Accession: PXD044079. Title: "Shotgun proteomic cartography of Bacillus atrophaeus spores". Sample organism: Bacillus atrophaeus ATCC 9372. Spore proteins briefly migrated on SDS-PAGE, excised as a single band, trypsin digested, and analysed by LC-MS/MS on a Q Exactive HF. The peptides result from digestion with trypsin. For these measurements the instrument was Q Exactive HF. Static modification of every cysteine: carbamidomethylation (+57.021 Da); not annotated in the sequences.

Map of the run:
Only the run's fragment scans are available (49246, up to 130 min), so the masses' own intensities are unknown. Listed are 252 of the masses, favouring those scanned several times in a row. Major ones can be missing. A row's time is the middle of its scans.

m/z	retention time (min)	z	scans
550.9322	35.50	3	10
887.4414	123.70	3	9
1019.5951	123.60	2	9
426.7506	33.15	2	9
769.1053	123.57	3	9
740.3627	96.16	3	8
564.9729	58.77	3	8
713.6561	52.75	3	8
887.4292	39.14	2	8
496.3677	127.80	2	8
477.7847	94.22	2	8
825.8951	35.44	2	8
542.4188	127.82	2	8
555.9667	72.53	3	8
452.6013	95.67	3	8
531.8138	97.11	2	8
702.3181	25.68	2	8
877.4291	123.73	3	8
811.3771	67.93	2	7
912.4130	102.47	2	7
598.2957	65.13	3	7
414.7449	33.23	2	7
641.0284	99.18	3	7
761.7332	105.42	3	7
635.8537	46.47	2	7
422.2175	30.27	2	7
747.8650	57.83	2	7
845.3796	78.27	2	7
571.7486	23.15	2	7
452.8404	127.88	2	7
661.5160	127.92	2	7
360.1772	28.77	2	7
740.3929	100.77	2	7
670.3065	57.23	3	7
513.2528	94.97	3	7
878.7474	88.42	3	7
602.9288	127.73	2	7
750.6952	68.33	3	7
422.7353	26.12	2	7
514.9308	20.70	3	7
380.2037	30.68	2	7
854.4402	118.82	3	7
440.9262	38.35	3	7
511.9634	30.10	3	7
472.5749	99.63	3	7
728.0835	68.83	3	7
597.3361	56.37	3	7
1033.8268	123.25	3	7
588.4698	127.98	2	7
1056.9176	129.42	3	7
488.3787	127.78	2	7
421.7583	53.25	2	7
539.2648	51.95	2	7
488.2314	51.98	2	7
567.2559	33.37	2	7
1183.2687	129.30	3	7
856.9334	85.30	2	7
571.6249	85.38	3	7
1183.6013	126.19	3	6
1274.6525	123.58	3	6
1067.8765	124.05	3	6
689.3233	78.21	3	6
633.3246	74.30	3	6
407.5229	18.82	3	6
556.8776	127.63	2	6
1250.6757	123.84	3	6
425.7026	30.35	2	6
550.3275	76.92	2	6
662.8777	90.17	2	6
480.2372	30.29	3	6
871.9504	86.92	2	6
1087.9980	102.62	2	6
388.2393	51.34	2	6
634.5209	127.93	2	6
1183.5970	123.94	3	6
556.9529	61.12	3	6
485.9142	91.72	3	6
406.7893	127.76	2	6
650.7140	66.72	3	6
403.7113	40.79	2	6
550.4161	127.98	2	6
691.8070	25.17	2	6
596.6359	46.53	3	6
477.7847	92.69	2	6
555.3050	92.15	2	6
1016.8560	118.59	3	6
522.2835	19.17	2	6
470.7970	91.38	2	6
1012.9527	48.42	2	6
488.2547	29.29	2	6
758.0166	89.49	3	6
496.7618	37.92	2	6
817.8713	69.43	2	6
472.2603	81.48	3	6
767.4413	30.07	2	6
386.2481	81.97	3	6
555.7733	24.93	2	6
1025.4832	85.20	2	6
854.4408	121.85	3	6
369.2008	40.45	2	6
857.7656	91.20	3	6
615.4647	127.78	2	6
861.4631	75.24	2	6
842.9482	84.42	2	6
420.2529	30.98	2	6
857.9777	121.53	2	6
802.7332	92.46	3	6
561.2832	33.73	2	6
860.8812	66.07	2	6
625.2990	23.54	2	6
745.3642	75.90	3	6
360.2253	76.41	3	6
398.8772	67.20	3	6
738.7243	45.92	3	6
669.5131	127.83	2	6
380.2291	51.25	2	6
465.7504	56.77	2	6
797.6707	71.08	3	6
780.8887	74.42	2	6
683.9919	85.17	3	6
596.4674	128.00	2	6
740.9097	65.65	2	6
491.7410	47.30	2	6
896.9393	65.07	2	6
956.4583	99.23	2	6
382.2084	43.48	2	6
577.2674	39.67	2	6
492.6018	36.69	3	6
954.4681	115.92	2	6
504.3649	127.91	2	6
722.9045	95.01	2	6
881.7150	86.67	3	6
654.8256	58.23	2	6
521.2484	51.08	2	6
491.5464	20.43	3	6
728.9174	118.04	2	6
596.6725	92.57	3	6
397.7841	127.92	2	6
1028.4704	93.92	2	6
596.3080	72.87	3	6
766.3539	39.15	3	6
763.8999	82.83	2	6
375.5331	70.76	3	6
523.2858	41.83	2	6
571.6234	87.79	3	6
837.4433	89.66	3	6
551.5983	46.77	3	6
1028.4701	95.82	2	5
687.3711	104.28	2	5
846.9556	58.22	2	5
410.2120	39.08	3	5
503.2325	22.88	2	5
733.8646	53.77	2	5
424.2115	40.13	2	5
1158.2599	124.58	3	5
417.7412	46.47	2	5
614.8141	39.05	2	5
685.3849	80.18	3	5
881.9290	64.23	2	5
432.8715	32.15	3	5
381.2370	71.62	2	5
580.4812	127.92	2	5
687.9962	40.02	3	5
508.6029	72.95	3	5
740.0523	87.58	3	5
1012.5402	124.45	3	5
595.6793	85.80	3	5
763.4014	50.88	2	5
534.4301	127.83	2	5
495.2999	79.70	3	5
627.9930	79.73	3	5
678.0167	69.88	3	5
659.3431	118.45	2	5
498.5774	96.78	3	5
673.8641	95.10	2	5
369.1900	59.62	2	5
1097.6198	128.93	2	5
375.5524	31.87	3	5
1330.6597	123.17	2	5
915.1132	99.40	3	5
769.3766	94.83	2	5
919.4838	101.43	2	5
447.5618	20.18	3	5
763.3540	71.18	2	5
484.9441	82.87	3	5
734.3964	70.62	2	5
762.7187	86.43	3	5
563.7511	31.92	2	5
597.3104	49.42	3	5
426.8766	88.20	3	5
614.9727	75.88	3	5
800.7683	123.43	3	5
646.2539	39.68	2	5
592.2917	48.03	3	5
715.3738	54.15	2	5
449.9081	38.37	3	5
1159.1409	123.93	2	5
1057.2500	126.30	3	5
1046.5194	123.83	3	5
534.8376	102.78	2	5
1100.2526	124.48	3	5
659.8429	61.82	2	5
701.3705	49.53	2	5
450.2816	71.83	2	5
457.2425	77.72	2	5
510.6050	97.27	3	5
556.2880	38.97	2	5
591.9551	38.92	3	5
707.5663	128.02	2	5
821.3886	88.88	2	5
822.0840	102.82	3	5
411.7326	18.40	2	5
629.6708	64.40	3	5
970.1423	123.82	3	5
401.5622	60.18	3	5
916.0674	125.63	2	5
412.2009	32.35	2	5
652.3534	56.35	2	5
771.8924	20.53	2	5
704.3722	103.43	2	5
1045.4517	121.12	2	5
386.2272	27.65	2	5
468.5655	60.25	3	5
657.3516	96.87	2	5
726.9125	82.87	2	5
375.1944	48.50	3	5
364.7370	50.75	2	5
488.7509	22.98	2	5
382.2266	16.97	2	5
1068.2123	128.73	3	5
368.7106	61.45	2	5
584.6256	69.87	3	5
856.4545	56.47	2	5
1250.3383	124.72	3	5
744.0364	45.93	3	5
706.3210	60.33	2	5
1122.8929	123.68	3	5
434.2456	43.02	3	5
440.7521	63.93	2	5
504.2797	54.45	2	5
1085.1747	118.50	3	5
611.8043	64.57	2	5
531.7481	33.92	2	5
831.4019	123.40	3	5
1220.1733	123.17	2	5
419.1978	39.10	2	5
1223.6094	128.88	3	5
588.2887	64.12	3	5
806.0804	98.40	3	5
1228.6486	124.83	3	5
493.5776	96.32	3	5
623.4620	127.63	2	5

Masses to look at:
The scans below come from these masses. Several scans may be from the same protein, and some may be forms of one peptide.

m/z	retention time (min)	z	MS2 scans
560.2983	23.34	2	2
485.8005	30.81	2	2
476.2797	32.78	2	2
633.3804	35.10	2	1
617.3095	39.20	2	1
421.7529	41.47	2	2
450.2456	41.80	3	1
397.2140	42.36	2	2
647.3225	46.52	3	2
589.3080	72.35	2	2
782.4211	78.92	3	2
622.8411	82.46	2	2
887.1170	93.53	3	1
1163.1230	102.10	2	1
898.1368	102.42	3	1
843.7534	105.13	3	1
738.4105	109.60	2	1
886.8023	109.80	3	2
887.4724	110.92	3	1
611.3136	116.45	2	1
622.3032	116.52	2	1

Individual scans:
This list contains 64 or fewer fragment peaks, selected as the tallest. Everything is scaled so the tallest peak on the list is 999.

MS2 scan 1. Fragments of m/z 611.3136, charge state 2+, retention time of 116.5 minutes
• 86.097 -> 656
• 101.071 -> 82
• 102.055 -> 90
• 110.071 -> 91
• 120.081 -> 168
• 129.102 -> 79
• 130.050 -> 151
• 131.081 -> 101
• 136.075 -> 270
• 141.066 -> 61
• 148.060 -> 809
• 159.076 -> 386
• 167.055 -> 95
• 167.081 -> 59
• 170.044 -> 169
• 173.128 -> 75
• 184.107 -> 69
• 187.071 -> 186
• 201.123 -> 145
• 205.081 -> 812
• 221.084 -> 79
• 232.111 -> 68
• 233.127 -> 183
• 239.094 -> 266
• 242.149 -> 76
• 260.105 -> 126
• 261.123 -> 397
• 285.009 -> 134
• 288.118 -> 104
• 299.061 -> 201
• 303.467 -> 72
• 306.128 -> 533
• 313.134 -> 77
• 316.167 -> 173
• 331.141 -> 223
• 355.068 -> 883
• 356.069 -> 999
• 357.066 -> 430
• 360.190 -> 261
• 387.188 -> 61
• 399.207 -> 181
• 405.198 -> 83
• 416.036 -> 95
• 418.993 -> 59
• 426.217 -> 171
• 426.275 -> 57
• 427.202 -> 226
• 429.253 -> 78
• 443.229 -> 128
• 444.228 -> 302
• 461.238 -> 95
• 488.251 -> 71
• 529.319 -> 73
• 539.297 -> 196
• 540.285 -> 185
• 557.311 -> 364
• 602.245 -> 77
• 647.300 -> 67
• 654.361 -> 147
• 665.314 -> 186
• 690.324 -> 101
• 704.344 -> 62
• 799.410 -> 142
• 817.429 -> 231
Matched peaks: 86.097 = imm(L/I), 101.071 = a1, 102.055 = imm(E), 130.050 = y1-18, 131.081 = internal-TG-28, 136.075 = imm(Y), 141.066 = internal-TG-18, 148.060 = y1, 159.076 = internal-TG, 173.128 = internal-VT-28, 187.071 = y2-18, 201.123 = internal-VT, 205.081 = y2, 232.111 = a2, 233.127 = internal-PY-28, 260.105 = b2, 261.123 = internal-PY, 288.118 = y3-18, 306.128 = y3, 313.134 = b3-18, 316.167 = internal-MAL, 331.141 = b3, 360.190 = internal-PYV, 387.188 = y4-18, 405.198 = y4, 426.217 = b4-18, 427.202 = b4-17, 429.253 = internal-MALL, 444.228 = b4, 461.238 = internal-PYVT, 529.319 = a5, 539.297 = b5-18, 540.285 = b5-17, 557.311 = b5, 647.300 = y6-18, 654.361 = b6, 665.314 = y6, 799.410 = b7-18, 817.429 = b7
Best match: QMALLPYVTGE
ID confidence: 0.99

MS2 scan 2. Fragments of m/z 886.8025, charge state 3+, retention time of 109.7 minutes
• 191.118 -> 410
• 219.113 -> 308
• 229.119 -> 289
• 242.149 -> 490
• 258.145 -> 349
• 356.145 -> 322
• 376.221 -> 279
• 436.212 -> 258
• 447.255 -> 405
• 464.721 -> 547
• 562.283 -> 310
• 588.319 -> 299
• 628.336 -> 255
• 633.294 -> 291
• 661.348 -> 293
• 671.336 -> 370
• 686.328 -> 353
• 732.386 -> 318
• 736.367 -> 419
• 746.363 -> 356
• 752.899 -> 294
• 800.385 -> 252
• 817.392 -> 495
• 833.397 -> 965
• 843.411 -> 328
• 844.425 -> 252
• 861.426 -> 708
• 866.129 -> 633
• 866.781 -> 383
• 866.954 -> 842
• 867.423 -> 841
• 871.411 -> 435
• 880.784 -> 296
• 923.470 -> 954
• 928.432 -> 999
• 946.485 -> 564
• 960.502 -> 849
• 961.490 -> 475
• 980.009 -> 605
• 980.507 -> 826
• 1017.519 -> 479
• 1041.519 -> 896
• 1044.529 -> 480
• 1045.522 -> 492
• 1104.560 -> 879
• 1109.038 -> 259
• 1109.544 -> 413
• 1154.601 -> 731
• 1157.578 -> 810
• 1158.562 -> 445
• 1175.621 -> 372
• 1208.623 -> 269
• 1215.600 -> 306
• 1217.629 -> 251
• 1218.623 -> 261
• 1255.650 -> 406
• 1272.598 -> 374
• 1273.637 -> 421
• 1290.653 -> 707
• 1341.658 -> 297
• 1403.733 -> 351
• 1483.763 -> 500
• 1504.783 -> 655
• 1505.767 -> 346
Matched peaks: nothing assigned
Best match: unassigned

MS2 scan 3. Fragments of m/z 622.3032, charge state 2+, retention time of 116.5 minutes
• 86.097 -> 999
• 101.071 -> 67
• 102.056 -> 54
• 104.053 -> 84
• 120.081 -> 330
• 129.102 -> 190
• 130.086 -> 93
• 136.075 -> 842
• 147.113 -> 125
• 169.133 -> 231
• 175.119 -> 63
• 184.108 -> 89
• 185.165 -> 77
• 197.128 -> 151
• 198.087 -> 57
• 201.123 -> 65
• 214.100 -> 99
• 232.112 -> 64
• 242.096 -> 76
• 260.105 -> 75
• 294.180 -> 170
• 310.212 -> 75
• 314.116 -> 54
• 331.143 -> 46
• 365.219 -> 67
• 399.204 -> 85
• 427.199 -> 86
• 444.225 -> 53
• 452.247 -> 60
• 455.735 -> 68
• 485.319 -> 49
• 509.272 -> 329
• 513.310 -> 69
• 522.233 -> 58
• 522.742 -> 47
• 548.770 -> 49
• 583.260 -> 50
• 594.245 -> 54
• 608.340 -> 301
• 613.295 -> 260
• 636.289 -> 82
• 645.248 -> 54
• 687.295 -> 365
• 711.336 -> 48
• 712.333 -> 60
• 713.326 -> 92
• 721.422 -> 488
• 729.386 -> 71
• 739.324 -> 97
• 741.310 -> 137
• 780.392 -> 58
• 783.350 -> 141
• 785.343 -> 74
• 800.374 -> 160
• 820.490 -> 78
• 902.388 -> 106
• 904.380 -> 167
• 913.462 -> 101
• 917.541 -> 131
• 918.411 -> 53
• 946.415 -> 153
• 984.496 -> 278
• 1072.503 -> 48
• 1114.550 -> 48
Matched peaks: 86.097 = imm(L/I), 101.071 = a1, 104.053 = imm(M), 136.075 = imm(Y), 201.123 = internal-VT, 232.112 = a2, 242.096 = b2-18, 260.105 = b2, 314.116 = b3-17, 331.143 = b3, 427.199 = b4-17, 444.225 = b4, 613.295 = prec-18(2+), 687.295 = y6, 800.374 = y7, 913.462 = y8, 984.496 = y9
Best match: QMALLPYVTGE with a sodium ion in place of a proton (+21.982 Da); the site is not settled
ID confidence: 0.30

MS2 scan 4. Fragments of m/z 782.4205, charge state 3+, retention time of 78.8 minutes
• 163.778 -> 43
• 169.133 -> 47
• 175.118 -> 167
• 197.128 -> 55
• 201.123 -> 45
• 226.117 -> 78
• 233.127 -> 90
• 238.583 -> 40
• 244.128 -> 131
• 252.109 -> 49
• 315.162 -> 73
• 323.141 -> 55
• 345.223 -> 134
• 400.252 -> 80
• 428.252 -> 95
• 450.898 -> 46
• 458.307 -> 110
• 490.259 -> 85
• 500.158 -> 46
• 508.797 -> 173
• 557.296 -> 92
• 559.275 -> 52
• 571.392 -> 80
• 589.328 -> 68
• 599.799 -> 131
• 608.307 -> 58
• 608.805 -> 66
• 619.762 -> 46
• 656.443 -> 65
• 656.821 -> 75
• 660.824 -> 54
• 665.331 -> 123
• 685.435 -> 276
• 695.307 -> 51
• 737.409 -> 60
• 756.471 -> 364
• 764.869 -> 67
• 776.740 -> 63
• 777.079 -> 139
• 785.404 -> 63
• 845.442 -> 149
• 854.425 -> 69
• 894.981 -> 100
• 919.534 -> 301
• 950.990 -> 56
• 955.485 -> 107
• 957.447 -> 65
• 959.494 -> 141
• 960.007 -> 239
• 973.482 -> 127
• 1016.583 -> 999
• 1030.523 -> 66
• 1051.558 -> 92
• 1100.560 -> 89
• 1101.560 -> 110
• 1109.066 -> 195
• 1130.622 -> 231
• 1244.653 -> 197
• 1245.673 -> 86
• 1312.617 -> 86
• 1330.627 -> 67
Matched peaks: 175.118 = y1, 226.117 = b2-18, 244.128 = b2, 315.162 = b3, 345.223 = y3, 400.252 = a4, 428.252 = b4, 458.307 = y4, 508.797 = y9(2+), 557.296 = b5, 571.392 = y5, 599.799 = b11-17(2+), 608.307 = b11(2+), 608.805 = b11(2+)+i, 656.821 = b12-17(2+), 665.331 = b12(2+), 685.435 = y6, 737.409 = y13(2+), 756.471 = y7, 776.740 = prec-17(3+), 777.079 = prec-17(3+)+i, 785.404 = b7, 845.442 = y15(2+), 854.425 = b8-18, 894.981 = y16(2+), 919.534 = y8, 950.990 = y17-17(2+), 955.485 = b9-18, 959.494 = y17(2+), 973.482 = b9, 1016.583 = y9, 1051.558 = y19(2+), 1100.560 = y20-17(2+), 1101.560 = b10, 1109.066 = y20(2+), 1130.622 = y10, 1244.653 = y11, 1312.617 = b12-17
Best match: KDAIEVESTKNNPYANIIAVR
ID confidence: 0.99

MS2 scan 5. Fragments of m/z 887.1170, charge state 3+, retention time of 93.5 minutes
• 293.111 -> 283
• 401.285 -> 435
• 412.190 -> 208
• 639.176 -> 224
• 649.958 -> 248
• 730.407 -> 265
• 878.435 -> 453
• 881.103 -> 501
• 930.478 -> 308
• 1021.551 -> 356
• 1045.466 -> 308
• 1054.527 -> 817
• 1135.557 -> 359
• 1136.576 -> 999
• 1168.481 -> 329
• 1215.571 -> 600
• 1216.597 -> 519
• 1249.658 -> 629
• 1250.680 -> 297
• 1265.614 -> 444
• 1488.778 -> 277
Matched peaks: 401.285 = y3, 730.407 = y6, 878.435 = y15-17(2+), 881.103 = prec-17(3+), 930.478 = y16(2+), 1021.551 = y8, 1054.527 = y18(2+), 1136.576 = y9, 1249.658 = y10, 1265.614 = y21(2+)
Best match: KVCYFTSN[Deamidated]GITHIDYKDVDLLR as its M+1 isotope
ID confidence: 0.65
Alternative assignments: KVCYFTSNGITHIDYKDVDLLR as its M+2 isotope (confidence 0.25)

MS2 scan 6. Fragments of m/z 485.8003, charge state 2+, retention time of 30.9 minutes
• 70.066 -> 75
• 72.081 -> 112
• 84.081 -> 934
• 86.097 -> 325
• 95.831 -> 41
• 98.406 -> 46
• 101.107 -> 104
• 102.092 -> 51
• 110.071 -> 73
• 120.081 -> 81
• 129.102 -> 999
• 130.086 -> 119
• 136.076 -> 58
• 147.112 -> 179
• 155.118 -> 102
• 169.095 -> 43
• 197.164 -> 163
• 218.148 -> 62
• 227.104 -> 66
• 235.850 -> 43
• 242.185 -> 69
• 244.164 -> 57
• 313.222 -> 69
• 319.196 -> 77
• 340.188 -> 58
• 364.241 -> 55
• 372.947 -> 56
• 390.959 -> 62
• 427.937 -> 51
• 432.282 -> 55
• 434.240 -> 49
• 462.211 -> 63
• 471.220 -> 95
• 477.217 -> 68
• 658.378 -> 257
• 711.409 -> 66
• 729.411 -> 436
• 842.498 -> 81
Matched peaks: 70.066 = imm(P), 84.081 = imm(K-17), 86.097 = imm(L/I), 101.107 = a1, 129.102 = y1-18, 130.086 = y1-17, 147.112 = y1, 218.148 = y2, 242.185 = b2, 313.222 = b3, 319.196 = y3, 340.188 = internal-PEL, 432.282 = y4, 658.378 = y6, 711.409 = y7-18, 729.411 = y7, 842.498 = y8
Best match: KIAPELTAK
ID confidence: 0.99

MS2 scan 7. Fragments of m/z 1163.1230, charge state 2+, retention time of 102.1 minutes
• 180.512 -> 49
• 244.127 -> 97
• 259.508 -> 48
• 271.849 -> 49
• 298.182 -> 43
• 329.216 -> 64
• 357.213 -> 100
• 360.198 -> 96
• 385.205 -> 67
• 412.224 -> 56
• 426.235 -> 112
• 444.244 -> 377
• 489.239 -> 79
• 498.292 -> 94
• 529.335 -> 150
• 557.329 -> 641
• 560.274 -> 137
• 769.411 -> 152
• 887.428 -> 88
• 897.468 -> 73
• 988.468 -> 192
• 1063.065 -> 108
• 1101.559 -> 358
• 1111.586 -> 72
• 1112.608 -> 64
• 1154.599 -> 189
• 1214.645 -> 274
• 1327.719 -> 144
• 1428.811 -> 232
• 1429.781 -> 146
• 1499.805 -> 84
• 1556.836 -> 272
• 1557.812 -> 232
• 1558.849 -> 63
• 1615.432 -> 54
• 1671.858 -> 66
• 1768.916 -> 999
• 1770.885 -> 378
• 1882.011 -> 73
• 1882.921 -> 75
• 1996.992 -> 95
Matched peaks: 244.127 = internal-KD, 329.216 = b3, 357.213 = internal-LKD, 360.198 = y3, 426.235 = b4-18, 444.244 = b4, 489.239 = y4, 529.335 = a5, 557.329 = b5, 560.274 = y5, 769.411 = b7, 887.428 = y8, 897.468 = b9, 988.468 = y9, 1063.065 = y20(2+), 1101.559 = y10, 1111.586 = b11, 1154.599 = prec-17(2+), 1214.645 = y11, 1327.719 = y12, 1499.805 = y14, 1556.836 = y15, 1671.858 = y16, 1768.916 = y17, 1882.011 = y18, 1996.992 = y19
Best match: SLKDLPDGATIILTNNVAEQGR
ID confidence: 0.99

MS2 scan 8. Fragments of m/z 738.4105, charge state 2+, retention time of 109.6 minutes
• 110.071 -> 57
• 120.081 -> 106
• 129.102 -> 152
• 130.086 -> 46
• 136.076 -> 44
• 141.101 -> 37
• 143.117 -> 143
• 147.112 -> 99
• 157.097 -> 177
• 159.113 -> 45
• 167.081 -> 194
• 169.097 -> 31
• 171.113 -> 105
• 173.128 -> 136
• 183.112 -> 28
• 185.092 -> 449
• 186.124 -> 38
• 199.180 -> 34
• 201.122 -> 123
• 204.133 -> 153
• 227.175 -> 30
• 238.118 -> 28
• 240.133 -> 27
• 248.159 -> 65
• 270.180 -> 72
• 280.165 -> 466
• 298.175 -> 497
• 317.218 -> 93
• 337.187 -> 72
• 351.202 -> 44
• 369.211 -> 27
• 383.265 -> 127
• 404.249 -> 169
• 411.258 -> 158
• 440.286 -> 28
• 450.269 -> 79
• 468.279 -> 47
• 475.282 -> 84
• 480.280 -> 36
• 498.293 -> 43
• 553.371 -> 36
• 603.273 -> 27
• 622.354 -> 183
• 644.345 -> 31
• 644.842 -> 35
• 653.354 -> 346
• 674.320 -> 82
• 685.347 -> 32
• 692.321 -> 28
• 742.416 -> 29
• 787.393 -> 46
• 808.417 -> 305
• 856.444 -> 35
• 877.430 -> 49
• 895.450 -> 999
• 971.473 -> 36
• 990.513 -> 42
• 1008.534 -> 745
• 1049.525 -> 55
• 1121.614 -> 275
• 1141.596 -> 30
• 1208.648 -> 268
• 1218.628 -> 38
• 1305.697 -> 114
Matched peaks: 120.081 = imm(F), 129.102 = y1-18, 130.086 = y1-17, 141.101 = internal-AP-28, 143.117 = a2, 147.112 = y1, 157.097 = internal-PS-28, 167.081 = internal-PS-18, 169.097 = internal-AP, 171.113 = b2, 173.128 = internal-SI-28, 183.112 = internal-SI-18, 185.092 = internal-PS, 186.124 = y2-18, 199.180 = internal-IL-28, 201.122 = internal-SI, 204.133 = y2, 227.175 = internal-IL, 280.165 = internal-PSI-18, 298.175 = internal-PSI, 317.218 = y3, 337.187 = b4-18, 369.211 = internal-APSI, 404.249 = y4, 411.258 = internal-PSIL, 440.286 = a5, 450.269 = b5-18, 468.279 = b5, 475.282 = y5, 498.293 = internal-PSILS, 622.354 = y6, 644.345 = y13-18(2+), 644.842 = y13-17(2+), 653.354 = y13(2+), 808.417 = y8, 877.430 = y9-18, 895.450 = y9, 990.513 = y10-18, 1008.534 = y10, 1121.614 = y11, 1208.648 = y12, 1305.697 = y13
Best match: VAPSILSADFASLGK
ID confidence: 0.99

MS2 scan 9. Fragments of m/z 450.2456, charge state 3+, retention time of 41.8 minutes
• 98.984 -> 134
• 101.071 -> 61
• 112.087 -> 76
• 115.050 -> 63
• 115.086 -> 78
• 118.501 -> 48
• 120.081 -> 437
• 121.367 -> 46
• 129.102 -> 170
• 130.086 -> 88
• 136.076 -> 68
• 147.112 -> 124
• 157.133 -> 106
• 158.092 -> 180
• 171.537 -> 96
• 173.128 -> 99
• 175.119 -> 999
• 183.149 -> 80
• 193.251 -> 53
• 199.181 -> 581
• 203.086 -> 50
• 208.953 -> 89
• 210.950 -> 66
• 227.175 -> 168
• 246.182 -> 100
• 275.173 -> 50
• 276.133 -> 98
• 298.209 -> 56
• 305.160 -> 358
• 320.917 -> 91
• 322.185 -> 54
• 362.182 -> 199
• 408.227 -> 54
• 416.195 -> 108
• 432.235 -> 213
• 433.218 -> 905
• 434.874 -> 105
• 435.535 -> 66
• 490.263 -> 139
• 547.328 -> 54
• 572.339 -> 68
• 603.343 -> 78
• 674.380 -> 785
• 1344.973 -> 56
Matched peaks: nothing assigned
Best match: unassigned

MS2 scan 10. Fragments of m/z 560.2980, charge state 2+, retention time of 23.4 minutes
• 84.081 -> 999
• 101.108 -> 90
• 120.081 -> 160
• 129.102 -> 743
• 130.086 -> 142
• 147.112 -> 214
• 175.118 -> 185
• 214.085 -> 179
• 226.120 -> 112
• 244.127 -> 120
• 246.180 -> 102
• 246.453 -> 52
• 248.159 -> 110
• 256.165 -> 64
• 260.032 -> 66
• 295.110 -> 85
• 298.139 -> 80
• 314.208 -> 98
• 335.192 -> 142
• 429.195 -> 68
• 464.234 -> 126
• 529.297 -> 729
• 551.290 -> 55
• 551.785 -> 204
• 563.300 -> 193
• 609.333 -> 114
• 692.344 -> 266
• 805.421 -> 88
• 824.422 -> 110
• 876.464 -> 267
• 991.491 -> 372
Matched peaks: 84.081 = imm(K-17), 101.108 = a1, 129.102 = y1-18, 130.086 = y1-17, 147.112 = y1, 226.120 = b2-18, 244.127 = b2, 248.159 = y2, 298.139 = b3-17, 335.192 = y3, 429.195 = internal-DAIE, 464.234 = y4, 551.290 = prec-18(2+), 551.785 = prec-17(2+), 563.300 = y5, 692.344 = y6, 805.421 = y7, 876.464 = y8, 991.491 = y9
Best match: KDAIEVESTK
ID confidence: 0.99

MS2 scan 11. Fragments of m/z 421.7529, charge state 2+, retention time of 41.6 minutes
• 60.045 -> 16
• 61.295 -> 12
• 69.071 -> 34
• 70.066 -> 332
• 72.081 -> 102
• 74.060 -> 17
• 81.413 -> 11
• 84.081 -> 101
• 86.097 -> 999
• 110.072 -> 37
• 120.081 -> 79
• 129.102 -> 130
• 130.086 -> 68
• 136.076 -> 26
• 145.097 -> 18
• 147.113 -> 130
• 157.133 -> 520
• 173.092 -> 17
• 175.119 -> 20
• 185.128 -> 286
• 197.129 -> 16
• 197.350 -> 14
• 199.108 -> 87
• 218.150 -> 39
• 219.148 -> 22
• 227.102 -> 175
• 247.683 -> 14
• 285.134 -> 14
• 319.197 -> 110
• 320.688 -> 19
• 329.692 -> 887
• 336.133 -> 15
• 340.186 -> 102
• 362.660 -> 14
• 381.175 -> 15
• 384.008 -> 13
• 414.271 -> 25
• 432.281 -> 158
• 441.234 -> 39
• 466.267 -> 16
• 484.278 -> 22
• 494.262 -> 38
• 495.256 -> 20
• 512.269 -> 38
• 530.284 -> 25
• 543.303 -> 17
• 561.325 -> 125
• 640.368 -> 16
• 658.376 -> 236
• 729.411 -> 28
Against scan 6, the neutral mass is about 128.09 Da lighter. Shared peaks include that scan's y1, y2, y3, y4, y6 and y7. Shifted by that mass: that scan's b3 to 185.128 (b2 here).
Matched peaks: 70.066 = imm(P), 74.060 = imm(T), 84.081 = imm(K-17), 86.097 = imm(L/I), 129.102 = y1-18, 130.086 = y1-17, 145.097 = internal-TA-28, 147.113 = y1, 157.133 = a2, 173.092 = internal-TA, 185.128 = b2, 199.108 = internal-PE-28, 218.150 = y2, 227.102 = internal-PE, 319.197 = y3, 320.688 = y6-18(2+), 329.692 = y6(2+), 340.186 = internal-PEL, 414.271 = y4-18, 432.281 = y4, 441.234 = internal-PELT, 512.269 = internal-PELTA, 561.325 = y5, 640.368 = y6-18, 658.376 = y6, 729.411 = y7
Best match: IAPELTAK
ID confidence: 0.99

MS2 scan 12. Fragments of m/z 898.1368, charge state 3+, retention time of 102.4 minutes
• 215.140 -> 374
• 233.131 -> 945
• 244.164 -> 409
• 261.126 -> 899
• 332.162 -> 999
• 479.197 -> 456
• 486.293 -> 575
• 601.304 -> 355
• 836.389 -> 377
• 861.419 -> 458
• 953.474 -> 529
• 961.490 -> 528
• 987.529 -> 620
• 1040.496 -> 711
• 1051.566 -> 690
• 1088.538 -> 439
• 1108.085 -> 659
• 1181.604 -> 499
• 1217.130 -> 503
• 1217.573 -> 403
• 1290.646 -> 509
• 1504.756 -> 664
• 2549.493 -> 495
Matched peaks: 233.131 = a2, 261.126 = b2, 332.162 = b3, 479.197 = b4, 861.419 = y8, 1290.646 = y12
Best match: M[Oxidation]LAM[Oxidation]LQNAGLITLDSKVEAVDATQK
ID confidence: 0.90

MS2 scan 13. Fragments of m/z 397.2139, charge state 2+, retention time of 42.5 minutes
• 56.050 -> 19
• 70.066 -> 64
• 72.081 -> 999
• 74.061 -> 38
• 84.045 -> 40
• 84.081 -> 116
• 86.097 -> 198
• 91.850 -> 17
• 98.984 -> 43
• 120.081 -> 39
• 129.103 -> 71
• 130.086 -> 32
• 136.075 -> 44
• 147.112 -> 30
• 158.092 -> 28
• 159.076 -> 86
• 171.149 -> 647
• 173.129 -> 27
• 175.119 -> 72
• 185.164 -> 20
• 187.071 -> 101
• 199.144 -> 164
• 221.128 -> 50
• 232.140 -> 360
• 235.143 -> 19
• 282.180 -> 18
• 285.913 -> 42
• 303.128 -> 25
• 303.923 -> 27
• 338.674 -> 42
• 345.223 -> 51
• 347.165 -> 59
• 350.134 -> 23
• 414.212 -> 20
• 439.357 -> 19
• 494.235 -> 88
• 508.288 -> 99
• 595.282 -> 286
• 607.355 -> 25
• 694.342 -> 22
Matched peaks: 72.081 = imm(V), 74.061 = imm(T), 120.081 = imm(F), 158.092 = y1-17, 171.149 = a2, 175.119 = y1, 199.144 = b2, 232.140 = y2, 282.180 = b3-18, 338.674 = y6-18(2+), 347.165 = y3, 494.235 = y4, 595.282 = y5
Best match: VVTFDGR
ID confidence: 0.99

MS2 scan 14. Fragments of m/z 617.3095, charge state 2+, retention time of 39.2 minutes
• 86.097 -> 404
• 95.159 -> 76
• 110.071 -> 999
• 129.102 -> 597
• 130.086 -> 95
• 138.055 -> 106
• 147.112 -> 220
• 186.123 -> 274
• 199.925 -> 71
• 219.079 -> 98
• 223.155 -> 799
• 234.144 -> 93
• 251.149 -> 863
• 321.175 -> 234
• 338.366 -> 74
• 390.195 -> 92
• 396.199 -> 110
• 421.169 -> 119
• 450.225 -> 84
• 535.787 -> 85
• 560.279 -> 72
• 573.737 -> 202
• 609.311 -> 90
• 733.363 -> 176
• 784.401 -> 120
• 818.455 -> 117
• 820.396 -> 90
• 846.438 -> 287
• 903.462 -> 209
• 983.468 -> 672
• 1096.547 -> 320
Matched peaks: 86.097 = imm(L/I), 110.071 = imm(H), 129.102 = y1-18, 130.086 = y1-17, 147.112 = y1, 223.155 = a2, 234.144 = y2, 251.149 = b2, 321.175 = y3, 396.199 = b3-18, 421.169 = internal-YEQ, 450.225 = y4, 784.401 = b6, 820.396 = y7, 983.468 = y8, 1096.547 = y9
Best match: HLYEQLESSK
ID confidence: 0.99

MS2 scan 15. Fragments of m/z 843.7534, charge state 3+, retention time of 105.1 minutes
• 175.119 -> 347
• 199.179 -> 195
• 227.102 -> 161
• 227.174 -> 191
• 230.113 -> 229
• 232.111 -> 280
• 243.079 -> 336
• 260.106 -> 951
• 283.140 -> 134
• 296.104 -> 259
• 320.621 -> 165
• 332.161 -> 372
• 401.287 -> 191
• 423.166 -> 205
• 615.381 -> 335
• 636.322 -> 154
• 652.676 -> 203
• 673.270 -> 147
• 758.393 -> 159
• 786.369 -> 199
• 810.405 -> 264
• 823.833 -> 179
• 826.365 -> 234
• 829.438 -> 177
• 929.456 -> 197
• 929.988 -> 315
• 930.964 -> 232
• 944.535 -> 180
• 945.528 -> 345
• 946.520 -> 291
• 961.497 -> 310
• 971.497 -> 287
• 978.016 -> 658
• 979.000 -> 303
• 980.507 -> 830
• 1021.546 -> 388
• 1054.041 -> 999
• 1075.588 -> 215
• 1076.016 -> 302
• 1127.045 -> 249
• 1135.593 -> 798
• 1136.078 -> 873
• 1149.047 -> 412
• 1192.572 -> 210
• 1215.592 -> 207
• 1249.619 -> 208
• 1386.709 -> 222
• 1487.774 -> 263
Matched peaks: 175.119 = y1, 199.179 = internal-LL-28, 227.174 = internal-LL, 232.111 = a2, 260.106 = b2, 401.287 = y3, 423.166 = b3, 615.381 = y5, 829.438 = y14(2+), 929.988 = y16(2+), 971.497 = y17-18(2+), 980.507 = y17(2+), 1054.041 = y18(2+), 1127.045 = y19-17(2+), 1135.593 = y19(2+), 1215.592 = y20(2+), 1487.774 = y12
Best match: VCYFTSNGITHIDYKDVDLLR
ID confidence: 0.99

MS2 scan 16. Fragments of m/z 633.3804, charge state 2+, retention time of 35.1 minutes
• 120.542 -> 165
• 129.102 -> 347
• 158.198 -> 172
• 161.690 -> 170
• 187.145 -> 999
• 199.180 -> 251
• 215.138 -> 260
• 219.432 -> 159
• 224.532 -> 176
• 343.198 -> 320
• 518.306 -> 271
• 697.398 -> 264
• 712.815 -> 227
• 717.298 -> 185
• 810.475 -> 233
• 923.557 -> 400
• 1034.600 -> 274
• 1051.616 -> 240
Matched peaks: 129.102 = y1-18, 187.145 = a2, 215.138 = b2, 343.198 = b3, 697.398 = y6, 810.475 = y7, 923.557 = y8, 1034.600 = y9-17, 1051.616 = y9
Best match: TIQLIKEHGVK
ID confidence: 0.90

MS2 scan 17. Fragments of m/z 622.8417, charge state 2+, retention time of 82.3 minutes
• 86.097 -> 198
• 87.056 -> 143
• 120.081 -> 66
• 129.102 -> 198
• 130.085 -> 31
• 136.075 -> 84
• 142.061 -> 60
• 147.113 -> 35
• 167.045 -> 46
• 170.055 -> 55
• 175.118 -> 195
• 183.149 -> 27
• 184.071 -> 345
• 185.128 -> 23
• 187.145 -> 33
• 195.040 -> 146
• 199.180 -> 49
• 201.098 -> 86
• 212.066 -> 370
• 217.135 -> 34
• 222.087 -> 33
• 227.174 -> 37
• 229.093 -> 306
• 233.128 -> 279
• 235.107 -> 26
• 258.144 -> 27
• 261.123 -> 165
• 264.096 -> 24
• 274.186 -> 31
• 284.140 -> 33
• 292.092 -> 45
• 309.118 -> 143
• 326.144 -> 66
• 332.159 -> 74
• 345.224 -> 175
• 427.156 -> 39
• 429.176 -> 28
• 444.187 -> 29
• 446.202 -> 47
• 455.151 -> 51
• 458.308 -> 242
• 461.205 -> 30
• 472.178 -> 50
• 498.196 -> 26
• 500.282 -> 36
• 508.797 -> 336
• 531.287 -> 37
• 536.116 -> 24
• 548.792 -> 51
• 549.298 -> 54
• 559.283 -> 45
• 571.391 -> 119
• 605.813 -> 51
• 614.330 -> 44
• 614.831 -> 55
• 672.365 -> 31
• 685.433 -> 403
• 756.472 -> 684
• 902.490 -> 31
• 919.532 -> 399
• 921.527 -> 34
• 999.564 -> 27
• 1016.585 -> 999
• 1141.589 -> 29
Compared with scan 4, the neutral mass is about 1100.57 Da lighter. Shared peaks include that scan's y3, y4, y5, y6, y7, y8, y9 and y9(2+).
Matched peaks: 86.097 = imm(L/I), 87.056 = a1, 136.075 = imm(Y), 175.118 = y1, 185.128 = internal-IA, 199.180 = internal-II-28, 201.098 = a2, 212.066 = b2-17, 227.174 = internal-II, 229.093 = b2, 233.128 = internal-PY-28, 235.107 = internal-YA, 261.123 = internal-PY, 274.186 = y2, 309.118 = b3-17, 326.144 = b3, 332.159 = internal-PYA, 345.224 = y3, 446.202 = internal-NPYA, 458.308 = y4, 472.178 = b4-17, 500.282 = y9-17(2+), 508.797 = y9(2+), 559.283 = internal-PYANI, 571.391 = y5, 614.330 = prec-17(2+), 614.831 = prec-17(2+)+i, 672.365 = internal-PYANII, 685.433 = y6, 756.472 = y7, 919.532 = y8, 999.564 = y9-17, 1016.585 = y9
Best match: NNPYANIIAVR
ID confidence: 0.99

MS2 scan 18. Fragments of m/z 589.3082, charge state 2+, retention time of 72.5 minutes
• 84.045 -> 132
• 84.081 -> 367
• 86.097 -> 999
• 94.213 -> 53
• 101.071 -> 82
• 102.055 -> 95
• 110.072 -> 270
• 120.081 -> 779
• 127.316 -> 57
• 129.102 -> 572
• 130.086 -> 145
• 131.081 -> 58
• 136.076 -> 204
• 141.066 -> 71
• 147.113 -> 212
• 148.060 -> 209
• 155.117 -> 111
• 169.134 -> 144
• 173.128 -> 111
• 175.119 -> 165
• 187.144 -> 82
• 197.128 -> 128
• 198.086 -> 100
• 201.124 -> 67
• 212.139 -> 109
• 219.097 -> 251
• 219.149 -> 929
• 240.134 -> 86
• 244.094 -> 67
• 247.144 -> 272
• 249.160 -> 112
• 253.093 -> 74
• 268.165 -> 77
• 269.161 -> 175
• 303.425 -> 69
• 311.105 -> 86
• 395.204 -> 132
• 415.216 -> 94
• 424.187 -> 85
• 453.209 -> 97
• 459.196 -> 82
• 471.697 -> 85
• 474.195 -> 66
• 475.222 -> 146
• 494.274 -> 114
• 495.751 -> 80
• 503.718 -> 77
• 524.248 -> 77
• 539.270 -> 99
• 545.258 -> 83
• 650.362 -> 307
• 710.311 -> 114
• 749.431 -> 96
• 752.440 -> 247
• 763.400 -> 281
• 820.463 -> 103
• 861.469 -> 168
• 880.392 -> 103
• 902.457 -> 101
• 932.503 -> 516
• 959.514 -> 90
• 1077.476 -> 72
Matched peaks: 84.045 = imm(E-18), 84.081 = imm(K-17), 86.097 = imm(L/I), 102.055 = imm(E), 136.076 = imm(Y), 148.060 = y1, 219.097 = y2, 415.216 = y4, 763.400 = b7, 959.514 = b9
Best match: KYDGSVLPVAE
ID confidence: 0.90

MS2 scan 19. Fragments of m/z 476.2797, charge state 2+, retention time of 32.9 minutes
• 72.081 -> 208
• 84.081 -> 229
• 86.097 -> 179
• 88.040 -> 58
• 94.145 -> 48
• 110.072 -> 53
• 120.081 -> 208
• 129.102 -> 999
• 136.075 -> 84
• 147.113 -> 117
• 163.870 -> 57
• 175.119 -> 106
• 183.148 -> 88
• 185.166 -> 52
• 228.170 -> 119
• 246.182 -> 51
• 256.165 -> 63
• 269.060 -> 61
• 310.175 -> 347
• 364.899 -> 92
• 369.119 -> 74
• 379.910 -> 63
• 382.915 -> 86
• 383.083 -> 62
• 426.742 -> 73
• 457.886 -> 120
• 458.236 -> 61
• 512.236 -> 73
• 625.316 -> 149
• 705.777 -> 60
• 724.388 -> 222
Matched peaks: 72.081 = imm(V), 84.081 = imm(K-17), 86.097 = imm(L/I), 88.040 = imm(D), 129.102 = y1-18, 136.075 = imm(Y), 147.113 = y1, 228.170 = b2, 310.175 = y2, 426.742 = y7(2+), 512.236 = y4, 625.316 = y5, 724.388 = y6
Best match: VKVLSDYK
ID confidence: 0.99

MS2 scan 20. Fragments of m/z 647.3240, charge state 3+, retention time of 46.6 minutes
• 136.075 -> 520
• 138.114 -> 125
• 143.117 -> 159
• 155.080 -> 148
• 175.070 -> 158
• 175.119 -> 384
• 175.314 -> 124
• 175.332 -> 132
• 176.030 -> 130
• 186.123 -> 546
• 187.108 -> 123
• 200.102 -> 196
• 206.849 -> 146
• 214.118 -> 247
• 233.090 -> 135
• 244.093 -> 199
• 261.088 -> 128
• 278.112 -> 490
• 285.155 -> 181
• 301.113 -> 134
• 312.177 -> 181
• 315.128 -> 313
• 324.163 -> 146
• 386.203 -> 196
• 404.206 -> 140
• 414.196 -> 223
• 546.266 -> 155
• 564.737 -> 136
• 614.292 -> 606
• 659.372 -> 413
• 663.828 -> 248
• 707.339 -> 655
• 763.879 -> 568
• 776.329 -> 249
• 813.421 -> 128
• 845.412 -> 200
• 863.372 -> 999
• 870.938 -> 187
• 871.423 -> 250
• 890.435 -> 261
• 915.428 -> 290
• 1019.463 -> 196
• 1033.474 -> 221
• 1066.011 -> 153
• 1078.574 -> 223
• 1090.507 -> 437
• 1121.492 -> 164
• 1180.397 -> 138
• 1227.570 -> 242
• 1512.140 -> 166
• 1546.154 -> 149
Matched peaks: 175.119 = y1, 200.102 = b3, 244.093 = internal-GAD, 312.177 = y2, 315.128 = b4, 324.163 = internal-SVH, 386.203 = a5, 414.196 = b5, 614.292 = y10(2+), 659.372 = y5, 663.828 = y11(2+), 707.339 = y12(2+), 763.879 = y13(2+), 813.421 = y14(2+), 870.938 = y15(2+), 890.435 = y7, 1090.507 = y9, 1227.570 = y10
Best match: AGADVISVHAEACPHLHR
ID confidence: 0.99

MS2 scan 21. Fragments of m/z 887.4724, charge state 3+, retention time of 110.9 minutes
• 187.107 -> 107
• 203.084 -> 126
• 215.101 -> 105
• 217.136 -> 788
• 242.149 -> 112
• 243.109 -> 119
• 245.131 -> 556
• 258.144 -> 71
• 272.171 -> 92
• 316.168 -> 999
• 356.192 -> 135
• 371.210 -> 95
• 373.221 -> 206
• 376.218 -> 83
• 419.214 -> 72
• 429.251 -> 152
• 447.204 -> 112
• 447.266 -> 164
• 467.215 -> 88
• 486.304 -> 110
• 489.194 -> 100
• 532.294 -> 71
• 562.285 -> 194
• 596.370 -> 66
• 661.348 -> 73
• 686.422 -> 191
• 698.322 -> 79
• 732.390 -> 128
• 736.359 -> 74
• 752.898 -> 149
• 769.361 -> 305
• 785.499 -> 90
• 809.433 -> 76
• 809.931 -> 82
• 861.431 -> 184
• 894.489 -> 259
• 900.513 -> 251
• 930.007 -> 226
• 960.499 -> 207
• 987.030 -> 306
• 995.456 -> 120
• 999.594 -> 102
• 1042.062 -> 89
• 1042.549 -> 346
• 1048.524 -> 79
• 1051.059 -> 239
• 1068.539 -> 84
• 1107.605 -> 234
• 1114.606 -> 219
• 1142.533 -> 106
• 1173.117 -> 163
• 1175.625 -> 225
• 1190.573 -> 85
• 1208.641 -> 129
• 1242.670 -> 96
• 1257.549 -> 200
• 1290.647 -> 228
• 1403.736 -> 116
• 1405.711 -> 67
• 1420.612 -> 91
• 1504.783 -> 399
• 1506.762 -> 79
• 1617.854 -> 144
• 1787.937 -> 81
Against scan 12, the neutral mass is about 31.99 Da lighter. Shared peaks include that scan's y8 and y12. Moved by the same mass: scan 12's b4 to 447.204.
Matched peaks: 187.107 = internal-VD-28, 203.084 = internal-AM, 215.101 = internal-VD, 217.136 = a2, 242.149 = internal-LQ, 243.109 = internal-QN, 245.131 = b2, 258.144 = y2-17, 316.168 = b3, 356.192 = internal-LQN, 376.218 = y3, 419.214 = a4, 429.251 = internal-LAML, 447.204 = b4, 562.285 = y5, 661.348 = y6, 732.390 = y7, 752.898 = y14(2+), 809.433 = y15(2+), 809.931 = y15(2+)+i, 861.431 = y8, 894.489 = y17(2+), 930.007 = y18(2+), 960.499 = y9, 987.030 = y19(2+), 1042.062 = y20-18(2+), 1042.549 = y20-17(2+), 1051.059 = y20(2+), 1107.605 = y21(2+), 1173.117 = y22(2+), 1175.625 = y11, 1208.641 = y23(2+), 1290.647 = y12, 1403.736 = y13, 1504.783 = y14, 1617.854 = y15
Best match: MLAMLQNAGLITLDSKVEAVDATQK
ID confidence: 0.99

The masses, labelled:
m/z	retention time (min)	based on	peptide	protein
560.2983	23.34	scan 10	KDAIEVESTK	Lipoprotein (A0ABN3ZES5)
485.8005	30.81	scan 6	KIAPELTAK	Lipoprotein (A0ABN3ZES5)
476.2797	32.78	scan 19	VKVLSDYK	Lipoprotein (A0ABN3ZES5)
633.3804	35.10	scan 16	TIQLIKEHGVK	rpe
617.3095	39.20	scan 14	HLYEQLESSK	HTH-type transcriptional regulator (A0ABM5M0A2)
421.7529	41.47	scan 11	IAPELTAK	Lipoprotein (A0ABN3ZES5)
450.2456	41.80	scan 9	unlabelled	-
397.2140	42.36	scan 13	VVTFDGR	Alpha/beta hydrolase fold protein (A0ABN3ZEI0)
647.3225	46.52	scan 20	AGADVISVHAEACPHLHR	rpe
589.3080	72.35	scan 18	KYDGSVLPVAE	Lipoprotein (A0ABN3ZES5)
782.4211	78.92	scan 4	KDAIEVESTKNNPYANIIAVR	Lipoprotein (A0ABN3ZES5)
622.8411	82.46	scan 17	NNPYANIIAVR	Lipoprotein (A0ABN3ZES5)
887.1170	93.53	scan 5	KVCYFTSN[Deamidated]GITHIDYKDVDLLR as its M+1 isotope (uncertain)	rpsR
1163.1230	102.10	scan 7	SLKDLPDGATIILTNNVAEQGR	Lipoprotein (A0ABN3ZES5)
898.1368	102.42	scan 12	M[Oxidation]LAM[Oxidation]LQNAGLITLDSKVEAVDATQK	Lipoprotein (A0ABN3ZES5)
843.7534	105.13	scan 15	VCYFTSNGITHIDYKDVDLLR	rpsR
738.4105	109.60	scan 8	VAPSILSADFASLGK	rpe
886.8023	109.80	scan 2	unlabelled	-
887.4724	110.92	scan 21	MLAMLQNAGLITLDSKVEAVDATQK	Lipoprotein (A0ABN3ZES5)
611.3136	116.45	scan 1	QMALLPYVTGE	rpsR
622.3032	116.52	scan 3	QMALLPYVTGE and a sodium ion in place of a proton (+21.982 Da), position not fixed by the fragments (only a guess)	rpsR, if the peptide is right

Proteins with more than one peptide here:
- Scans 1, 5 and 15: 3 peptides of Small ribosomal subunit protein bS18 (rpsR, A0ABM5M3E8). These scans cover residues 14-35 and 69-79 of its 79 residues. Scan 3 may belong here too.
- Scans 4, 6, 7, 10, 11, 12, 17, 18, 19 and 21: 9 peptides of Lipoprotein (BATR1942_14285, A0ABN3ZES5). These scans cover residues 60-67, 121-167, 180-188, 214-234 and 262-272 of its 272 residues.
- Scans 8, 16 and 20: 3 peptides of Ribulose-phosphate 3-epimerase (rpe, A0ABN3Z9S5). These scans cover residues 4-18 and 81-109 of its 216 residues.